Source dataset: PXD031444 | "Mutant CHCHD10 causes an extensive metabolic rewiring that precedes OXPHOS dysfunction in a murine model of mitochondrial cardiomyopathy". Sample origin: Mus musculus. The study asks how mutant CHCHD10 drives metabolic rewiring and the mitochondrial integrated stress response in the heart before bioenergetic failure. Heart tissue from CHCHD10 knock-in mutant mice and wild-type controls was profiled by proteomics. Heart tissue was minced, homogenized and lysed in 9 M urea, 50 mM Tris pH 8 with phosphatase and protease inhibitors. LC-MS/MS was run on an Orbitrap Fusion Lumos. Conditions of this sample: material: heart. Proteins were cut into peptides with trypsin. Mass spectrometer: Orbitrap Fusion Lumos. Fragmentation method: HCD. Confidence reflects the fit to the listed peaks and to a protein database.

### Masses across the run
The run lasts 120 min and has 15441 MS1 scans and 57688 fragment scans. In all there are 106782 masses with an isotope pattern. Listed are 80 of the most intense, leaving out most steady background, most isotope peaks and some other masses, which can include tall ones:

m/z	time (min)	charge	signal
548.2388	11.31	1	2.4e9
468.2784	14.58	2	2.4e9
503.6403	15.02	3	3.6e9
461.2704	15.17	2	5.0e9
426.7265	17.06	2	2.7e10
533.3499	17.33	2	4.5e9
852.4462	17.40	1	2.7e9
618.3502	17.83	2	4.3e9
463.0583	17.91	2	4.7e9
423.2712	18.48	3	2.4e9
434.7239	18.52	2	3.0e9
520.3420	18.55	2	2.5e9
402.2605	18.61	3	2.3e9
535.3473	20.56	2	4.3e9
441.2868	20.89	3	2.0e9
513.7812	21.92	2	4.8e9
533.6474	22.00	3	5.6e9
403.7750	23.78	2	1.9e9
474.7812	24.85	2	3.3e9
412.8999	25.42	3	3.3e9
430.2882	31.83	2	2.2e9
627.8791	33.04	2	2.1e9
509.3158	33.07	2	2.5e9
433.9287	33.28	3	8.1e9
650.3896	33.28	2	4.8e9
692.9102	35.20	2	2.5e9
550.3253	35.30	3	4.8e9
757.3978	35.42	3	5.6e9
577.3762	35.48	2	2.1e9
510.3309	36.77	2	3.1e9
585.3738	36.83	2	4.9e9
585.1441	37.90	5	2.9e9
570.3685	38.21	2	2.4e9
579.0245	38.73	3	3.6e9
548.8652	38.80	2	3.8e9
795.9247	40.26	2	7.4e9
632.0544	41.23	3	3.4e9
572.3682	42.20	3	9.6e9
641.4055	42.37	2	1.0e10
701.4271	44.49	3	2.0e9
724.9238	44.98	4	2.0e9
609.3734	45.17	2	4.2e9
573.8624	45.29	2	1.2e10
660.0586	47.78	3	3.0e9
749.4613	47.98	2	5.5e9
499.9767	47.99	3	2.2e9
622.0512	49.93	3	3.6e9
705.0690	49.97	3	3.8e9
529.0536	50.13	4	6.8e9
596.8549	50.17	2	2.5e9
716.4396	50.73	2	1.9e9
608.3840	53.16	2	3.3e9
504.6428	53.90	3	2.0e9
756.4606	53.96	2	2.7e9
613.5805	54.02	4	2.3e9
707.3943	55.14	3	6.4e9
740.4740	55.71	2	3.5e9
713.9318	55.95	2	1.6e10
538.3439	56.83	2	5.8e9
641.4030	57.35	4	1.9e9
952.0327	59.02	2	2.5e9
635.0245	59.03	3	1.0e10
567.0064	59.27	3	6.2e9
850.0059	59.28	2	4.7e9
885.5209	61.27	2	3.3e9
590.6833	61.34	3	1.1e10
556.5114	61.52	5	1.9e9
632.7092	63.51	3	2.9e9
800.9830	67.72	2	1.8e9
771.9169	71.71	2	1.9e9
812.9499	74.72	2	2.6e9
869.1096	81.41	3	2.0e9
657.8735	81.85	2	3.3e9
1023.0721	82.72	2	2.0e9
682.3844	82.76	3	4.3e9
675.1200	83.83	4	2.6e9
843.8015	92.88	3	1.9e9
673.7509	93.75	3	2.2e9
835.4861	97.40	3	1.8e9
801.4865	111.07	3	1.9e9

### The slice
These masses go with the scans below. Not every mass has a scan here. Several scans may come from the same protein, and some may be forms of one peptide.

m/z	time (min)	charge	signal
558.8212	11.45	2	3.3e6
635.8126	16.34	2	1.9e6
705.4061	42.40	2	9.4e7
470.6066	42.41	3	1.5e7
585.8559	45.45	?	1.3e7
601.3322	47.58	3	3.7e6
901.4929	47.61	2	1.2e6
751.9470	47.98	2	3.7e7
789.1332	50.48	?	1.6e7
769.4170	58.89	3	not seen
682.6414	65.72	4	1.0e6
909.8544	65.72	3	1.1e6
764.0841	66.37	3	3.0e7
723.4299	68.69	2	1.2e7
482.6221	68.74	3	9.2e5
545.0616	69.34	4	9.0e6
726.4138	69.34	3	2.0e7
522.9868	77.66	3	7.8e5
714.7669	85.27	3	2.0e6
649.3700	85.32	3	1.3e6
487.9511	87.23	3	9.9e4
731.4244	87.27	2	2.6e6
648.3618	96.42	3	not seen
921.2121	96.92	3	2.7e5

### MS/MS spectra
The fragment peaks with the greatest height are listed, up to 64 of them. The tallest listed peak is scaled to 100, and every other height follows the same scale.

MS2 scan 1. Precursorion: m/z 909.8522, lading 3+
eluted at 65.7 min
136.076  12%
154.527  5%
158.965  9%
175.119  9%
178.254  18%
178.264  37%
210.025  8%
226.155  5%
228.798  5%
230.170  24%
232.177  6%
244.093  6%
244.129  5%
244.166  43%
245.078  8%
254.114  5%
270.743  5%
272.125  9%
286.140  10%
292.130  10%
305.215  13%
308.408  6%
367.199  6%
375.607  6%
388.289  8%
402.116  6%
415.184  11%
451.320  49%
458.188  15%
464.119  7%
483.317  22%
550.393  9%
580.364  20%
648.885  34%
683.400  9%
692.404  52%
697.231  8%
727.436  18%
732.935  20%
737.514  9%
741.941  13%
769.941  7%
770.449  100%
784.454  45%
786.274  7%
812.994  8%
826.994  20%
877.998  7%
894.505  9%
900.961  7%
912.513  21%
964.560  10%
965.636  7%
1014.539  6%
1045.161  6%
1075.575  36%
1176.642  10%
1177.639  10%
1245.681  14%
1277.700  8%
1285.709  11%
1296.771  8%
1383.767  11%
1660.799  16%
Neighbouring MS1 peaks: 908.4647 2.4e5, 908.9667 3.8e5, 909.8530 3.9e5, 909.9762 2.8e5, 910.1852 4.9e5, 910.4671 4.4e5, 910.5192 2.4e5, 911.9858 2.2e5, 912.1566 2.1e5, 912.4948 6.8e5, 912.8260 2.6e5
Fragment assignments: 451.320 (y1), 580.364 (y2), 727.436 (y3), 784.454 (y4), 912.513 (y5), 1075.575 (y6), 1245.681 (y8), 737.514 (b1), 965.636 (b3), 483.317 (b3(2+)), 1296.771 (b6), 648.885 (b6(2+)), 692.404 (b7(2+)), 741.941 (b8(2+)), 770.449 (b9(2+)), 826.994 (b10(2+)), 894.505 (y5-18), 683.400 (b7-18(2+)), 732.935 (b8-18(2+)), 244.129 (internal SVG), 292.130 (internal YQ), 136.076 (imm. Y), 305.215 (intact tag)
Possible identities:
1. [TMTpro]-K[TMTpro]LDTTESVGIYQGFEK[TMTpro] (confidence 0.99)
Protein: Protein kinase C delta type (Prkcd, P28867)

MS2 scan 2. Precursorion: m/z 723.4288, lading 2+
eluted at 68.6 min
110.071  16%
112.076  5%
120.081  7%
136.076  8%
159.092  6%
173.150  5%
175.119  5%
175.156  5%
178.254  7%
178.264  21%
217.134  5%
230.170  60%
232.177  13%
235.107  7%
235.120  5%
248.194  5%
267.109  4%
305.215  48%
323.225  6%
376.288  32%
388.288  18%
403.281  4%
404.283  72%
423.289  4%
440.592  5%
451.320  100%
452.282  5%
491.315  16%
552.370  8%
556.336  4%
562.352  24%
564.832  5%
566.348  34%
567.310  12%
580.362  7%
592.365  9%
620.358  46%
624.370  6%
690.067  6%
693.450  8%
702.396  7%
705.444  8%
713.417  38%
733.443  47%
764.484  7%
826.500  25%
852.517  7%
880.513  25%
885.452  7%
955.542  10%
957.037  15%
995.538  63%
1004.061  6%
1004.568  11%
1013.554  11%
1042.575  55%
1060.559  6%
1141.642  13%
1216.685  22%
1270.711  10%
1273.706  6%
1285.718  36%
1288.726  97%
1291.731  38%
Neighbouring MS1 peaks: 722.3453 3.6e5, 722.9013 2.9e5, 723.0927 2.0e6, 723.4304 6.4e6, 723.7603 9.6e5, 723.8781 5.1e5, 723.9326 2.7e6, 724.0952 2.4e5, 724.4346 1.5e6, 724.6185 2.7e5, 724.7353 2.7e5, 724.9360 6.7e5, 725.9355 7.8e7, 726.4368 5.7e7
Fragment assignments: 451.320 (y1), 566.348 (y2), 713.417 (y3), 826.500 (y4), 955.542 (y5), 1042.575 (y6), 404.283 (b1), 491.315 (b2), 620.358 (b3), 733.443 (b4), 880.513 (b5), 995.538 (b6), 376.288 (a1), 592.365 (a3), 705.444 (a4), 852.517 (a5), 120.081 (imm. F), 305.215 (intact tag)
Possible identities:
1. [TMTpro]-VSELFDK[TMTpro] (confidence 0.99)
Protein: Sorting nexin-6 (Snx6, Q6P8X1)

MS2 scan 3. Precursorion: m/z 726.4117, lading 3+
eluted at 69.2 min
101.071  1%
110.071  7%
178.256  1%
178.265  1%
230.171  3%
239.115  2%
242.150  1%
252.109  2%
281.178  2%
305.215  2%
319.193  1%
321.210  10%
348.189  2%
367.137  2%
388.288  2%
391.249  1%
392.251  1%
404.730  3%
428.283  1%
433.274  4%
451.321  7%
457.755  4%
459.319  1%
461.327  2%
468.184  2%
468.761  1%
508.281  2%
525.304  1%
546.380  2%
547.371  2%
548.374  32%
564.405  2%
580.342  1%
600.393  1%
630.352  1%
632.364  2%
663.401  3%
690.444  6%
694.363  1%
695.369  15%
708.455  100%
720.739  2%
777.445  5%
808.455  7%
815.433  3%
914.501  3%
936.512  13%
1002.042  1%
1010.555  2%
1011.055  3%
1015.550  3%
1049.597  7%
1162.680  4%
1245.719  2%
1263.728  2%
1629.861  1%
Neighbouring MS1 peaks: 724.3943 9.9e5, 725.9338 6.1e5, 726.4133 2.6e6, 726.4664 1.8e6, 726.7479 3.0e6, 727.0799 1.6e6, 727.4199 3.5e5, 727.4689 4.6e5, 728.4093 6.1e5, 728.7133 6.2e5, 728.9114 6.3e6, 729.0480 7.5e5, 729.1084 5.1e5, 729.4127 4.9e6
Fragment assignments: 451.321 (y1), 548.374 (y2), 663.401 (y3), 777.445 (y4), 914.501 (y5), 457.755 (y5(2+)), 1015.550 (y6), 508.281 (y6(2+)), 433.274 (b1), 580.342 (b2), 695.369 (b3), 808.455 (b4), 936.512 (b5), 1049.597 (b6), 1162.680 (b7), 1263.728 (b8), 1629.861 (b11), 815.433 (b11(2+)), 1245.719 (b8-18), 720.739 (p-17(3+)), 239.115 (internal TH), 242.150 (internal IQ), 252.109 (internal HN), 367.137 (internal HND), 468.184 (internal THND), 101.071 (imm. Q), 110.071 (imm. H), 305.215 (intact tag)
Possible identities:
1. [TMTpro]-QFDIQLLTHNDPK[TMTpro] (confidence 0.99)
Protein: Glutamate--cysteine ligase regulatory subunit (Gclm, O09172)

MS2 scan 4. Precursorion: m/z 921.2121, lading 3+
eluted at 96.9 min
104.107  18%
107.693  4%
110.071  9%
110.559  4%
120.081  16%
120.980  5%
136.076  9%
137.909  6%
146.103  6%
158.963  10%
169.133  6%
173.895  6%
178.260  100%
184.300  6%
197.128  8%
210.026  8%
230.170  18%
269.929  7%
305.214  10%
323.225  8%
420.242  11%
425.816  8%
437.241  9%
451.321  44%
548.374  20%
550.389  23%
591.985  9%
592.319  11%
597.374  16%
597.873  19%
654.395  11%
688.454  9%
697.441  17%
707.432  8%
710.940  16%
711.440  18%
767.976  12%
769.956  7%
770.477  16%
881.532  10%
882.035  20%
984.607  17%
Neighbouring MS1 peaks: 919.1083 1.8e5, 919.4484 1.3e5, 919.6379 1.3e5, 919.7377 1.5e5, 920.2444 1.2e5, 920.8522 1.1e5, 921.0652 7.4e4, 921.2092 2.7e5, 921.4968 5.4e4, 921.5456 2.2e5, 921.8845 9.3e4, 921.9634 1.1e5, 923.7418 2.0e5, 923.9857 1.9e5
Fragment assignments: 451.321 (y1), 550.389 (y2), 770.477 (y4), 420.242 (b1), 597.374 (b5(2+)), 654.395 (b6(2+)), 710.940 (b7(2+)), 881.532 (b10(2+)), 136.076 (imm. Y), 305.214 (intact tag), 597.873 (b5(2+) 13C), 711.440 (b7(2+) 13C), 882.035 (b10(2+) 13C)
Possible identities:
1. [TMTpro]-DLK[TMTpro]LDNLLLDTEGYVK[TMTpro] (confidence 0.99)
Protein: Serine/threonine-protein kinase N1 (Pkn1, P70268)

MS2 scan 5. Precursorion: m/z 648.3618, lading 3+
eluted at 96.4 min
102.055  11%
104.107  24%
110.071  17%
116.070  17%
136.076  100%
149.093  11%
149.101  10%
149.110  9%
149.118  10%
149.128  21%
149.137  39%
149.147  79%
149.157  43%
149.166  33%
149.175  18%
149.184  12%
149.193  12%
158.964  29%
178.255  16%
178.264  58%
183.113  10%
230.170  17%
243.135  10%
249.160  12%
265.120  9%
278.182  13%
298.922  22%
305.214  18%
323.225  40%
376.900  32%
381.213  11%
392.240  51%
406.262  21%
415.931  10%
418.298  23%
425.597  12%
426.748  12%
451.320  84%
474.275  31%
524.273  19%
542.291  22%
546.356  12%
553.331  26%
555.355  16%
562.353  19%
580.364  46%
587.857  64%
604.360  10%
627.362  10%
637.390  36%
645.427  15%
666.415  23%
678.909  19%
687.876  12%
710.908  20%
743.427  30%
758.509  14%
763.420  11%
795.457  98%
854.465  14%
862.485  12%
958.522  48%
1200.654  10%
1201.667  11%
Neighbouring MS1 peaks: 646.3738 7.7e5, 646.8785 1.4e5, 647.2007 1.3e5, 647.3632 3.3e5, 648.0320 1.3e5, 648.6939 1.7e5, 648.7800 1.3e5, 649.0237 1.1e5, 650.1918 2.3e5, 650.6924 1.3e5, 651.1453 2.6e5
Fragment assignments: 451.320 (y1), 580.364 (y2), 743.427 (y3), 406.262 (b1), 553.331 (b2), 666.415 (b3), 795.457 (b4), 958.522 (b5), 1200.654 (b7), 562.353 (y2-18), 854.465 (y4-18), 102.055 (imm. E), 136.076 (imm. Y), 305.214 (intact tag), 1201.667 (b7 13C)
Possible identities:
1. [TMTpro]-TFLEYLEYEK[TMTpro] (confidence 0.99)
Protein: Rab3 GTPase-activating protein non-catalytic subunit (Rab3gap2, Q8BMG7)

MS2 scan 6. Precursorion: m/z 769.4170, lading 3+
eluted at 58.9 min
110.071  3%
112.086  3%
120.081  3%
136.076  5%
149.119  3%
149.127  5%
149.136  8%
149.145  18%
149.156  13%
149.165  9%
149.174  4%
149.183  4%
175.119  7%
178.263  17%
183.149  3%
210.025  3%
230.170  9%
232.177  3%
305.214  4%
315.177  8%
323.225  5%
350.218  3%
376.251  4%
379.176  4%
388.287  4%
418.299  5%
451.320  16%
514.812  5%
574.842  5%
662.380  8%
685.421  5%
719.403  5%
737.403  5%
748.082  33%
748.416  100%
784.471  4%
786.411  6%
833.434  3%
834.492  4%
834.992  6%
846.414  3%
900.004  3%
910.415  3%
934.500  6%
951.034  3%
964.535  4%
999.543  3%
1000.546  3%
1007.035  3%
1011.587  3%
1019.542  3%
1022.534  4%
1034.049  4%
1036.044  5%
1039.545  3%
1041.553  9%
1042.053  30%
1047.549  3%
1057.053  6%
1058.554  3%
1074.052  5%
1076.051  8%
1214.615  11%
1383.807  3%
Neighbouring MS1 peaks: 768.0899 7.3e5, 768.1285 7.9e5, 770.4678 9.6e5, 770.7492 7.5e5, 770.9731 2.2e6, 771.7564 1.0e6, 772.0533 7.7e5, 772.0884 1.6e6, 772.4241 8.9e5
Fragment assignments: 175.119 (y1), 379.176 (y3), 910.415 (y8), 376.251 (b1), 662.380 (b5), 514.812 (b8(2+)), 834.492 (b15(2+)), 900.004 (b16(2+)), 964.535 (b17(2+)), 315.177 (y3-64), 846.414 (y8-64), 1214.615 (y12-64), 1011.587 (b8-17), 748.082 (p-64(3+)), 112.086 (imm. R-17), 305.214 (intact tag), 834.992 (b15(2+) 13C)
Possible identities:
1. [TMTpro]-AASGAPLRPATVLGTMEM[Oxidation]GR (confidence 0.90)
Protein: Aflatoxin B1 aldehyde reductase member 2 (Akr7a2, Q8CG76)

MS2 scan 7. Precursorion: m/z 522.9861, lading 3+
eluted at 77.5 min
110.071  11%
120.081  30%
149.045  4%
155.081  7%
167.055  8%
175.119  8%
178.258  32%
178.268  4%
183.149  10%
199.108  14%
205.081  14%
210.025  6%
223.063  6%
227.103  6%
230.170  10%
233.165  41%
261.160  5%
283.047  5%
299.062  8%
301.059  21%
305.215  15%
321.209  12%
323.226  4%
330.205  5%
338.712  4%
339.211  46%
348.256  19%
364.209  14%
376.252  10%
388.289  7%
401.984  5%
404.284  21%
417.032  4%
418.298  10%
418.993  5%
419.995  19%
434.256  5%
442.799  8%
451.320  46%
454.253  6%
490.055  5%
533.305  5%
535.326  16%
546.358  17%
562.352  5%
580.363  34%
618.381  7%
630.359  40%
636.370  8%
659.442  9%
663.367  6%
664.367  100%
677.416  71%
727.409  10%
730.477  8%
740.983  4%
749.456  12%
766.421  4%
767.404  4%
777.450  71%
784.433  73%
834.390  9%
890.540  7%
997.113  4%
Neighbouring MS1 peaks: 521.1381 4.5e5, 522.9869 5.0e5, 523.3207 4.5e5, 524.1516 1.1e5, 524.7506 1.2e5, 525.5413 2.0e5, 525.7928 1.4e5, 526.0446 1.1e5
Fragment assignments: 451.320 (y1), 580.363 (y2), 677.416 (y3), 339.211 (y3(2+)), 404.284 (b1), 535.326 (b2), 664.367 (b3), 777.450 (b4), 890.540 (b5), 562.352 (y2-18), 330.205 (y3-18(2+)), 636.370 (a3), 749.456 (a4), 199.108 (internal PE-28), 227.103 (internal PE), 305.215 (intact tag)
Possible identities:
1. [TMTpro]-VMELLPEK[TMTpro] (confidence 0.99)
Protein: Rab3 GTPase-activating protein non-catalytic subunit (Rab3gap2, Q8BMG7)

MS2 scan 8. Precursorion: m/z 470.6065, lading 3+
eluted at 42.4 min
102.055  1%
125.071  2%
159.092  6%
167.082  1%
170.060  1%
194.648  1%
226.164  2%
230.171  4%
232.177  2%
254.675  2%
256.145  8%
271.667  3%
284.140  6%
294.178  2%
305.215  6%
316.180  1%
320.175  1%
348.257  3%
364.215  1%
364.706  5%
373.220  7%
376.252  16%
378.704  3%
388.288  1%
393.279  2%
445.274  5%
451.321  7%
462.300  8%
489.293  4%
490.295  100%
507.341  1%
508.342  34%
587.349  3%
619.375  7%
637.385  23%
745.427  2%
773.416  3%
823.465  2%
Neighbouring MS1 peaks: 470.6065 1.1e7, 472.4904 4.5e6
Fragment assignments: 451.321 (y1), 226.164 (y1(2+)), 508.342 (y2), 254.675 (y2(2+)), 637.385 (y3), 823.465 (y4), 376.252 (b1), 490.295 (b2), 587.349 (b3), 619.375 (y3-18), 348.257 (a1), 462.300 (a2), 256.145 (internal PW-28), 284.140 (internal PW), 102.055 (imm. E), 159.092 (imm. W), 305.215 (intact tag)
Possible identities:
1. [TMTpro]-ANPWEGK[TMTpro] (confidence 0.99)
Protein: Aflatoxin B1 aldehyde reductase member 2 (Akr7a2, Q8CG76)

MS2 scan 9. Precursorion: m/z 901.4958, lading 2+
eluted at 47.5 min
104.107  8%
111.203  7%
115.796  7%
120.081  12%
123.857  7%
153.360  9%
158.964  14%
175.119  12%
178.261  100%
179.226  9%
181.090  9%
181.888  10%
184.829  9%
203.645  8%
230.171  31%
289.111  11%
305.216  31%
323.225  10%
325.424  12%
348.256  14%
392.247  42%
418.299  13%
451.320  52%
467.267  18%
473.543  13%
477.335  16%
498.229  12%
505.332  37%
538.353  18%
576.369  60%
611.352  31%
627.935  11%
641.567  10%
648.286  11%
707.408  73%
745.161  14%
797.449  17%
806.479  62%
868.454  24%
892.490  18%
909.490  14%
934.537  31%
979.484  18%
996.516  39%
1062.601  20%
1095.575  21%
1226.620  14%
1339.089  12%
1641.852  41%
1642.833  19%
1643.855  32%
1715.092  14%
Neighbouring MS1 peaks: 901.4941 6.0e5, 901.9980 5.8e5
Fragment assignments: 451.320 (y1), 611.352 (y2), 868.454 (y4), 996.516 (y5), 1095.575 (y6), 1226.620 (y7), 392.247 (b1), 505.332 (b2), 576.369 (b3), 707.408 (b4), 806.479 (b5), 934.537 (b6), 1062.601 (b7), 979.484 (y5-17), 477.335 (a2), 892.490 (p-18(2+)), 305.216 (intact tag)
Possible identities:
1. [TMTpro]-SLAMVQQEC[Carbamidomethyl]K[TMTpro] (confidence 0.99)
Protein: Afamin (Afm, O89020)

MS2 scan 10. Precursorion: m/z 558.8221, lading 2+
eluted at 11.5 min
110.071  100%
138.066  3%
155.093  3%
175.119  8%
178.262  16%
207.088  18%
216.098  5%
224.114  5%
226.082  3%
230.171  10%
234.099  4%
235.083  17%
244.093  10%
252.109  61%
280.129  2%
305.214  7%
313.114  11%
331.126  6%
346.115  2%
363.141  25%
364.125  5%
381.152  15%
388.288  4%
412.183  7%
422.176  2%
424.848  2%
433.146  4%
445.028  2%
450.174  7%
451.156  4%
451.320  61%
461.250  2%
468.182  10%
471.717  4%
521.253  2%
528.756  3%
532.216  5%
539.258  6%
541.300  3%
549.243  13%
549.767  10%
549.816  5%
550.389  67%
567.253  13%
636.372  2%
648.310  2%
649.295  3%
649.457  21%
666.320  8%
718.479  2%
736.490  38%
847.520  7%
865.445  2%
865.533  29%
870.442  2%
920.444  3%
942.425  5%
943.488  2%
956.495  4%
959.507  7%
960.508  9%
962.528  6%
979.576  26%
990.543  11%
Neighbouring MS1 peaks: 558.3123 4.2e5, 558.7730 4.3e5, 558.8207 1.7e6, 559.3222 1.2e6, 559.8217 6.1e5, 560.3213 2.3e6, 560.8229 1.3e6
Fragment assignments: 451.320 (y1), 550.389 (y2), 649.457 (y3), 736.490 (y4), 865.533 (y5), 979.576 (y6), 252.109 (b2), 381.152 (b3), 468.182 (b4), 567.253 (b5), 666.320 (b6), 718.479 (y4-18), 847.520 (y5-18), 234.099 (b2-18), 235.083 (b2-17), 363.141 (b3-18), 364.125 (b3-17), 450.174 (b4-18), 451.156 (b4-17), 226.082 (b4-17(2+)), 549.243 (b5-18), 648.310 (b6-18), 649.295 (b6-17), 224.114 (a2), 539.258 (a5), 549.816 (p-18(2+)), 216.098 (internal NE-28), 244.093 (internal NE), 313.114 (internal NES-18), 331.126 (internal NES), 110.071 (imm. H), 305.214 (intact tag)
Possible identities:
1. HNESVVK[TMTpro] (confidence 0.99)
Protein: 26S proteasome non-ATPase regulatory subunit 14 (Psmd14, O35593)

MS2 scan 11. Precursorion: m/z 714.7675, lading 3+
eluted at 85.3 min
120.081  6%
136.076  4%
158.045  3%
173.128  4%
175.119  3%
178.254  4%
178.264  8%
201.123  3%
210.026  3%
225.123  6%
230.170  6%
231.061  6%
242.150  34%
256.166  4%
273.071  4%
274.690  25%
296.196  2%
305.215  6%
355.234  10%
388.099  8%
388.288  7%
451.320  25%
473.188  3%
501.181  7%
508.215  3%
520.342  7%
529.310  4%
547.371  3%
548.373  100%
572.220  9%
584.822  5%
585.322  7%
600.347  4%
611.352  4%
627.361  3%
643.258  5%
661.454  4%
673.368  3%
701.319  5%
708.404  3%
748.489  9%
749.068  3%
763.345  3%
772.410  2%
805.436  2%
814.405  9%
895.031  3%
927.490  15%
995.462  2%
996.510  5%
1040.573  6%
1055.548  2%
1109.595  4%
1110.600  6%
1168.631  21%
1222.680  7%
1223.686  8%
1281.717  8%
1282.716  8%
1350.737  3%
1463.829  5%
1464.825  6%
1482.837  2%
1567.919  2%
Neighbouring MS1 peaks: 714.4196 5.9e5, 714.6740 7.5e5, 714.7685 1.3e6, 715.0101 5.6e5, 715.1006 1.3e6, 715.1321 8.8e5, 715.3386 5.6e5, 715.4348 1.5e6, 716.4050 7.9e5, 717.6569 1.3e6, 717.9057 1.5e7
Fragment assignments: 451.320 (y1), 548.373 (y2), 274.690 (y2(2+)), 661.454 (y3), 748.489 (y4), 242.150 (b2), 355.234 (b3), 1168.631 (b10), 584.822 (b10(2+)), 1281.717 (b11), 225.123 (b2-17), 1463.829 (b13-18), 173.128 (internal LS-28), 201.123 (internal LS), 305.215 (intact tag), 585.322 (b10(2+) 13C), 1282.716 (b11 13C), 1464.825 (b13-18 13C)
Possible identities:
1. LQILSLRDNDLISLPK[TMTpro] (confidence 0.99)
Protein: Ras suppressor protein 1 (Rsu1, Q01730)

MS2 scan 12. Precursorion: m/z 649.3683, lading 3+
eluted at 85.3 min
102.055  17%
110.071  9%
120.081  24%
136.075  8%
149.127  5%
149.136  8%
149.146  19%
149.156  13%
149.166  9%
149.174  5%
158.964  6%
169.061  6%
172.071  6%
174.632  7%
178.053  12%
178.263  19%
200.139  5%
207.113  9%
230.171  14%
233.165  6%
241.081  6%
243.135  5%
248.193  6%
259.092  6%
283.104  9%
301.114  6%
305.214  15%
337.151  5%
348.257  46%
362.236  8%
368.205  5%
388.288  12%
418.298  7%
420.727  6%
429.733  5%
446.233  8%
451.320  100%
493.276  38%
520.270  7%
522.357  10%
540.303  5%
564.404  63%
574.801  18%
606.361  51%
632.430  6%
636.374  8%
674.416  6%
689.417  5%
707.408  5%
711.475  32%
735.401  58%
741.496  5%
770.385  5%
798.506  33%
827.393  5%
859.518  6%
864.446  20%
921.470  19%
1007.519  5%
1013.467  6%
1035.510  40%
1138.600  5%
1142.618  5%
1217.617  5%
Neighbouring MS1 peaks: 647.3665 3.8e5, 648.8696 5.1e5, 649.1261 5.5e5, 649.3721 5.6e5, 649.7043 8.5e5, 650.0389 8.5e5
Fragment assignments: 451.320 (y1), 564.404 (y2), 711.475 (y3), 798.506 (y4), 362.236 (b1), 493.276 (b2), 606.361 (b3), 735.401 (b4), 864.446 (b5), 921.470 (b6), 1035.510 (b7), 1217.617 (b9-18), 707.408 (a4), 1007.519 (a7), 172.071 (internal GN), 241.081 (internal EE-18), 243.135 (internal LE), 259.092 (internal EE), 283.104 (internal EGN-18), 301.114 (internal EGN), 102.055 (imm. E), 120.081 (imm. F), 305.214 (intact tag)
Possible identities:
1. [TMTpro]-GMLEEGNLSFLK[TMTpro] (confidence 0.99)
Protein: Caspase-8 (Casp8, O89110)

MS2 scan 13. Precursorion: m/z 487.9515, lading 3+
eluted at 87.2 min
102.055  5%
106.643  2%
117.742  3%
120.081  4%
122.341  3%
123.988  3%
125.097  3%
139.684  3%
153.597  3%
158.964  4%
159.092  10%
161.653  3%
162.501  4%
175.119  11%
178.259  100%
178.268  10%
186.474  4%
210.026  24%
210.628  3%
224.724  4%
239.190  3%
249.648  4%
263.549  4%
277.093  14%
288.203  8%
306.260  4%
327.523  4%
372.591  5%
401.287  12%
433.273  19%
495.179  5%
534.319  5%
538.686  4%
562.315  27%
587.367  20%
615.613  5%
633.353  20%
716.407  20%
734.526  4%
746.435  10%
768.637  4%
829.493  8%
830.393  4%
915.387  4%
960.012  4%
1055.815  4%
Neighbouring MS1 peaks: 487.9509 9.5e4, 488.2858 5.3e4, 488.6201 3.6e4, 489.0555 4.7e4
Fragment assignments: 175.119 (y1), 288.203 (y2), 401.287 (y3), 587.367 (y4), 716.407 (y5), 829.493 (y6), 433.273 (b1), 562.315 (b2), 633.353 (b3), 746.435 (b4), 534.319 (a2), 102.055 (imm. E), 159.092 (imm. W)
Possible identities:
1. [TMTpro]-QEALEWLIR (confidence 0.99)
Protein: Xaa-Pro aminopeptidase 1 (Xpnpep1, Q6P1B1)

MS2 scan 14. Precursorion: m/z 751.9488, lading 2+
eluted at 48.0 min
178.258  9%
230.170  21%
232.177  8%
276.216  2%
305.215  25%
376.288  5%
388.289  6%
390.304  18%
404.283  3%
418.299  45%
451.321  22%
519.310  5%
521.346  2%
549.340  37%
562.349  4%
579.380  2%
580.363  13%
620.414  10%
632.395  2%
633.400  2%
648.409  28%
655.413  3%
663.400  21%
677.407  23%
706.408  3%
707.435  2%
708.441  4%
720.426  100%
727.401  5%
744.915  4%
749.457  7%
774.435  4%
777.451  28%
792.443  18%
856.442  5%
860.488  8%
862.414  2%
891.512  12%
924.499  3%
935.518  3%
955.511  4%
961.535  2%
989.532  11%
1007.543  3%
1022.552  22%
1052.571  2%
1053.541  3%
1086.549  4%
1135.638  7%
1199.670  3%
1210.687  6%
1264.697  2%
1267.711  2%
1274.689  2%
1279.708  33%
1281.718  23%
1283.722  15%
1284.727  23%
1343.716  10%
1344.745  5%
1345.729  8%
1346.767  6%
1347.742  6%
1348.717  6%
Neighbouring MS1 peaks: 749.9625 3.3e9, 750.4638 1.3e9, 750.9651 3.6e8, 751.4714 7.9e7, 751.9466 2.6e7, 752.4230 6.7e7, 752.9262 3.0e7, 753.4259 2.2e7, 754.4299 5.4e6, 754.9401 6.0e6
Fragment assignments: 451.321 (y1), 579.380 (y2), 404.283 (b1), 663.400 (b4), 720.426 (b5), 777.451 (b6), 1052.571 (b8), 562.349 (y2-17), 708.441 (y3-18), 376.288 (a1), 305.215 (intact tag)
Possible identities:
1. [TMTpro]-VATSGGFQK[TMTpro] (confidence 0.70)
Protein: Baculoviral IAP repeat-containing protein 1a (Naip1, Q9QWK5), if the peptide is right
Probably mixed in: [TMTpro]-LMVEM[Oxidation]EK[TMTpro] [z=2] - 549.340 (b2), 580.363 (y2), 648.409 (b3), 727.401 (y3), 856.442 (y4), 955.511 (y5), 1086.549 (y6)

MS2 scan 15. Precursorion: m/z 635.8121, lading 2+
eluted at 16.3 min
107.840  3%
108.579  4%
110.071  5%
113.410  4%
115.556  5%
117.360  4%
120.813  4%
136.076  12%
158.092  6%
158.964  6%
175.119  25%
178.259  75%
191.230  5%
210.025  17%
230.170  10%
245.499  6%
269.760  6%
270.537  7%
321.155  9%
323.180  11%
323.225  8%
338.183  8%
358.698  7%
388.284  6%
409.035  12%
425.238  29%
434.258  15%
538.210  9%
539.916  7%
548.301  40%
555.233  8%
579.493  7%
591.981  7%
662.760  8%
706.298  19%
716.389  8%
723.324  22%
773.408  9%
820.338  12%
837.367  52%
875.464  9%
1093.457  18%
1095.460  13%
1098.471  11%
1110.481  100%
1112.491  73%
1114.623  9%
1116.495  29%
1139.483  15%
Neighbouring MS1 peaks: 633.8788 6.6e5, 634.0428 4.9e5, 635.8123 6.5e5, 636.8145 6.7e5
Fragment assignments: 175.119 (y1), 338.183 (y2), 555.233 (y4), 723.324 (y6), 837.367 (y7), 434.258 (b1), 548.301 (b2), 716.389 (b4), 773.408 (b5), 158.092 (y1-17), 321.155 (y2-17), 538.210 (y4-17), 706.298 (y6-17), 820.338 (y7-17), 136.076 (imm. Y)
Possible identities:
1. [TMTpro]-ENPAGC[Carbamidomethyl]YR (confidence 0.99)
Protein: Afamin (Afm, O89020)

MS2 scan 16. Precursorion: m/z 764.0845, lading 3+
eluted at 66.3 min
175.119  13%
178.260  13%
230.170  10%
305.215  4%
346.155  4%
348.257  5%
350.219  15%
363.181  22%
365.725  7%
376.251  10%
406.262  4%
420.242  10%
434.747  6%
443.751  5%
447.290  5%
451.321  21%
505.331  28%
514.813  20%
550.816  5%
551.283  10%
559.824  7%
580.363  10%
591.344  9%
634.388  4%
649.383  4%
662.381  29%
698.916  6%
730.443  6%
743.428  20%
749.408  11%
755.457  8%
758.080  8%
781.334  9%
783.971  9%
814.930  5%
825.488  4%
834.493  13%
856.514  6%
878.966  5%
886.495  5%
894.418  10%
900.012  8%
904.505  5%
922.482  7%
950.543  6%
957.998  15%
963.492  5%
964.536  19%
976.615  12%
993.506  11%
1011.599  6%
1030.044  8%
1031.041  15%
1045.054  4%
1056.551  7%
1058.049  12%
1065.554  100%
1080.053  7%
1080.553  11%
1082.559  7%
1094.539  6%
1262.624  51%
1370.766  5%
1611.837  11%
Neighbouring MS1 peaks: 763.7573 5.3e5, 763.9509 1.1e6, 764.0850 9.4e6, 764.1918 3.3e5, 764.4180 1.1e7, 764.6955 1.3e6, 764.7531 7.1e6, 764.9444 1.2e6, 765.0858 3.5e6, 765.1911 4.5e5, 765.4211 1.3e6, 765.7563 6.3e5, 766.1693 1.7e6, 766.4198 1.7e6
Relative to scan 6, the neutral mass is about 16.00 Da lighter. The peaks in common include that scan's b1, b5, b8(2+), b15(2+), b16(2+), b17(2+) and y1. Moved by the same mass: scan 6's y3 to 363.181, y8 to 894.418.
Fragment assignments: 175.119 (y1), 363.181 (y3), 781.334 (y7), 894.418 (y8), 1094.539 (y10), 1262.624 (y12), 814.930 (y15(2+)), 878.966 (y17(2+)), 922.482 (y18(2+)), 957.998 (y19(2+)), 376.251 (b1), 447.290 (b2), 591.344 (b4), 662.381 (b5), 514.813 (b8(2+)), 649.383 (b11(2+)), 698.916 (b12(2+)), 755.457 (b13(2+)), 783.971 (b14(2+)), 834.493 (b15(2+)), 900.012 (b16(2+)), 964.536 (b17(2+)), 346.155 (y3-17), 1611.837 (y15-17), 1011.599 (b8-17), 825.488 (b15-18(2+)), 348.257 (a1), 634.388 (a5), 758.080 (p-18(3+)), 305.215 (intact tag)
Possible identities:
1. [TMTpro]-AASGAPLRPATVLGTMEMGR (confidence 0.99)
Protein: Aflatoxin B1 aldehyde reductase member 2 (Akr7a2, Q8CG76)

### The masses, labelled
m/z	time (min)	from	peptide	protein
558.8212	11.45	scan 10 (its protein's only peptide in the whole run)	HNESVVK[TMTpro]	Psmd14 (rests on one peptide)
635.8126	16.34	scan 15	[TMTpro]-ENPAGC[Carbamidomethyl]YR	Afm
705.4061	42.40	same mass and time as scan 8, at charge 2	[TMTpro]-ANPWEGK[TMTpro]	Akr7a2
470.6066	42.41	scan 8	[TMTpro]-ANPWEGK[TMTpro]	Akr7a2
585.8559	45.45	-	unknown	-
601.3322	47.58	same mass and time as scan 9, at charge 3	[TMTpro]-SLAMVQQEC[Carbamidomethyl]K[TMTpro]	Afm
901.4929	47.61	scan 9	[TMTpro]-SLAMVQQEC[Carbamidomethyl]K[TMTpro]	Afm
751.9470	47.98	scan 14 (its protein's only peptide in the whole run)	[TMTpro]-VATSGGFQK[TMTpro] (uncertain)	Naip1, if the peptide is right (rests on one peptide)
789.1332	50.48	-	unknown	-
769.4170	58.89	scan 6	[TMTpro]-AASGAPLRPATVLGTMEM[Oxidation]GR	Akr7a2
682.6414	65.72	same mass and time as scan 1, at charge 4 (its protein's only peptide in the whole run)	[TMTpro]-K[TMTpro]LDTTESVGIYQGFEK[TMTpro]	Prkcd (rests on one peptide)
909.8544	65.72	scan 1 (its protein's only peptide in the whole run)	[TMTpro]-K[TMTpro]LDTTESVGIYQGFEK[TMTpro]	Prkcd (rests on one peptide)
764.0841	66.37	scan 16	[TMTpro]-AASGAPLRPATVLGTMEMGR	Akr7a2
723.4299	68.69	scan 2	[TMTpro]-VSELFDK[TMTpro]	Snx6
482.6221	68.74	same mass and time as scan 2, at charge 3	[TMTpro]-VSELFDK[TMTpro]	Snx6
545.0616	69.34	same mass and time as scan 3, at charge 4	[TMTpro]-QFDIQLLTHNDPK[TMTpro]	Gclm
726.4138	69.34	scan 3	[TMTpro]-QFDIQLLTHNDPK[TMTpro]	Gclm
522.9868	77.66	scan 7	[TMTpro]-VMELLPEK[TMTpro]	Rab3gap2
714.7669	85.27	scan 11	LQILSLRDNDLISLPK[TMTpro]	Rsu1
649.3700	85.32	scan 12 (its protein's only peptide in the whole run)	[TMTpro]-GMLEEGNLSFLK[TMTpro]	Casp8 (rests on one peptide)
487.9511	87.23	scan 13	[TMTpro]-QEALEWLIR	Xpnpep1
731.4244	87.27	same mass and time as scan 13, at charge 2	[TMTpro]-QEALEWLIR	Xpnpep1
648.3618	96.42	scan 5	[TMTpro]-TFLEYLEYEK[TMTpro]	Rab3gap2
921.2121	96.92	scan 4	[TMTpro]-DLK[TMTpro]LDNLLLDTEGYVK[TMTpro]	Pkn1

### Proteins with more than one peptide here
- Scans 5 and 7: 2 peptides of Rab3 GTPase-activating protein non-catalytic subunit (Rab3gap2, Q8BMG7). These scans cover residues 710-719 and 1339-1346 of its 1366 residues.
- Scans 6, 8 and 16: 2 peptides of Aflatoxin B1 aldehyde reductase member 2 (Akr7a2, Q8CG76). These scans cover residues 38-57 and 114-120 of its 367 residues.
- Scans 9 and 15: 2 peptides of Afamin (Afm, O89020). These scans cover residues 388-395 and 408-417 of its 608 residues.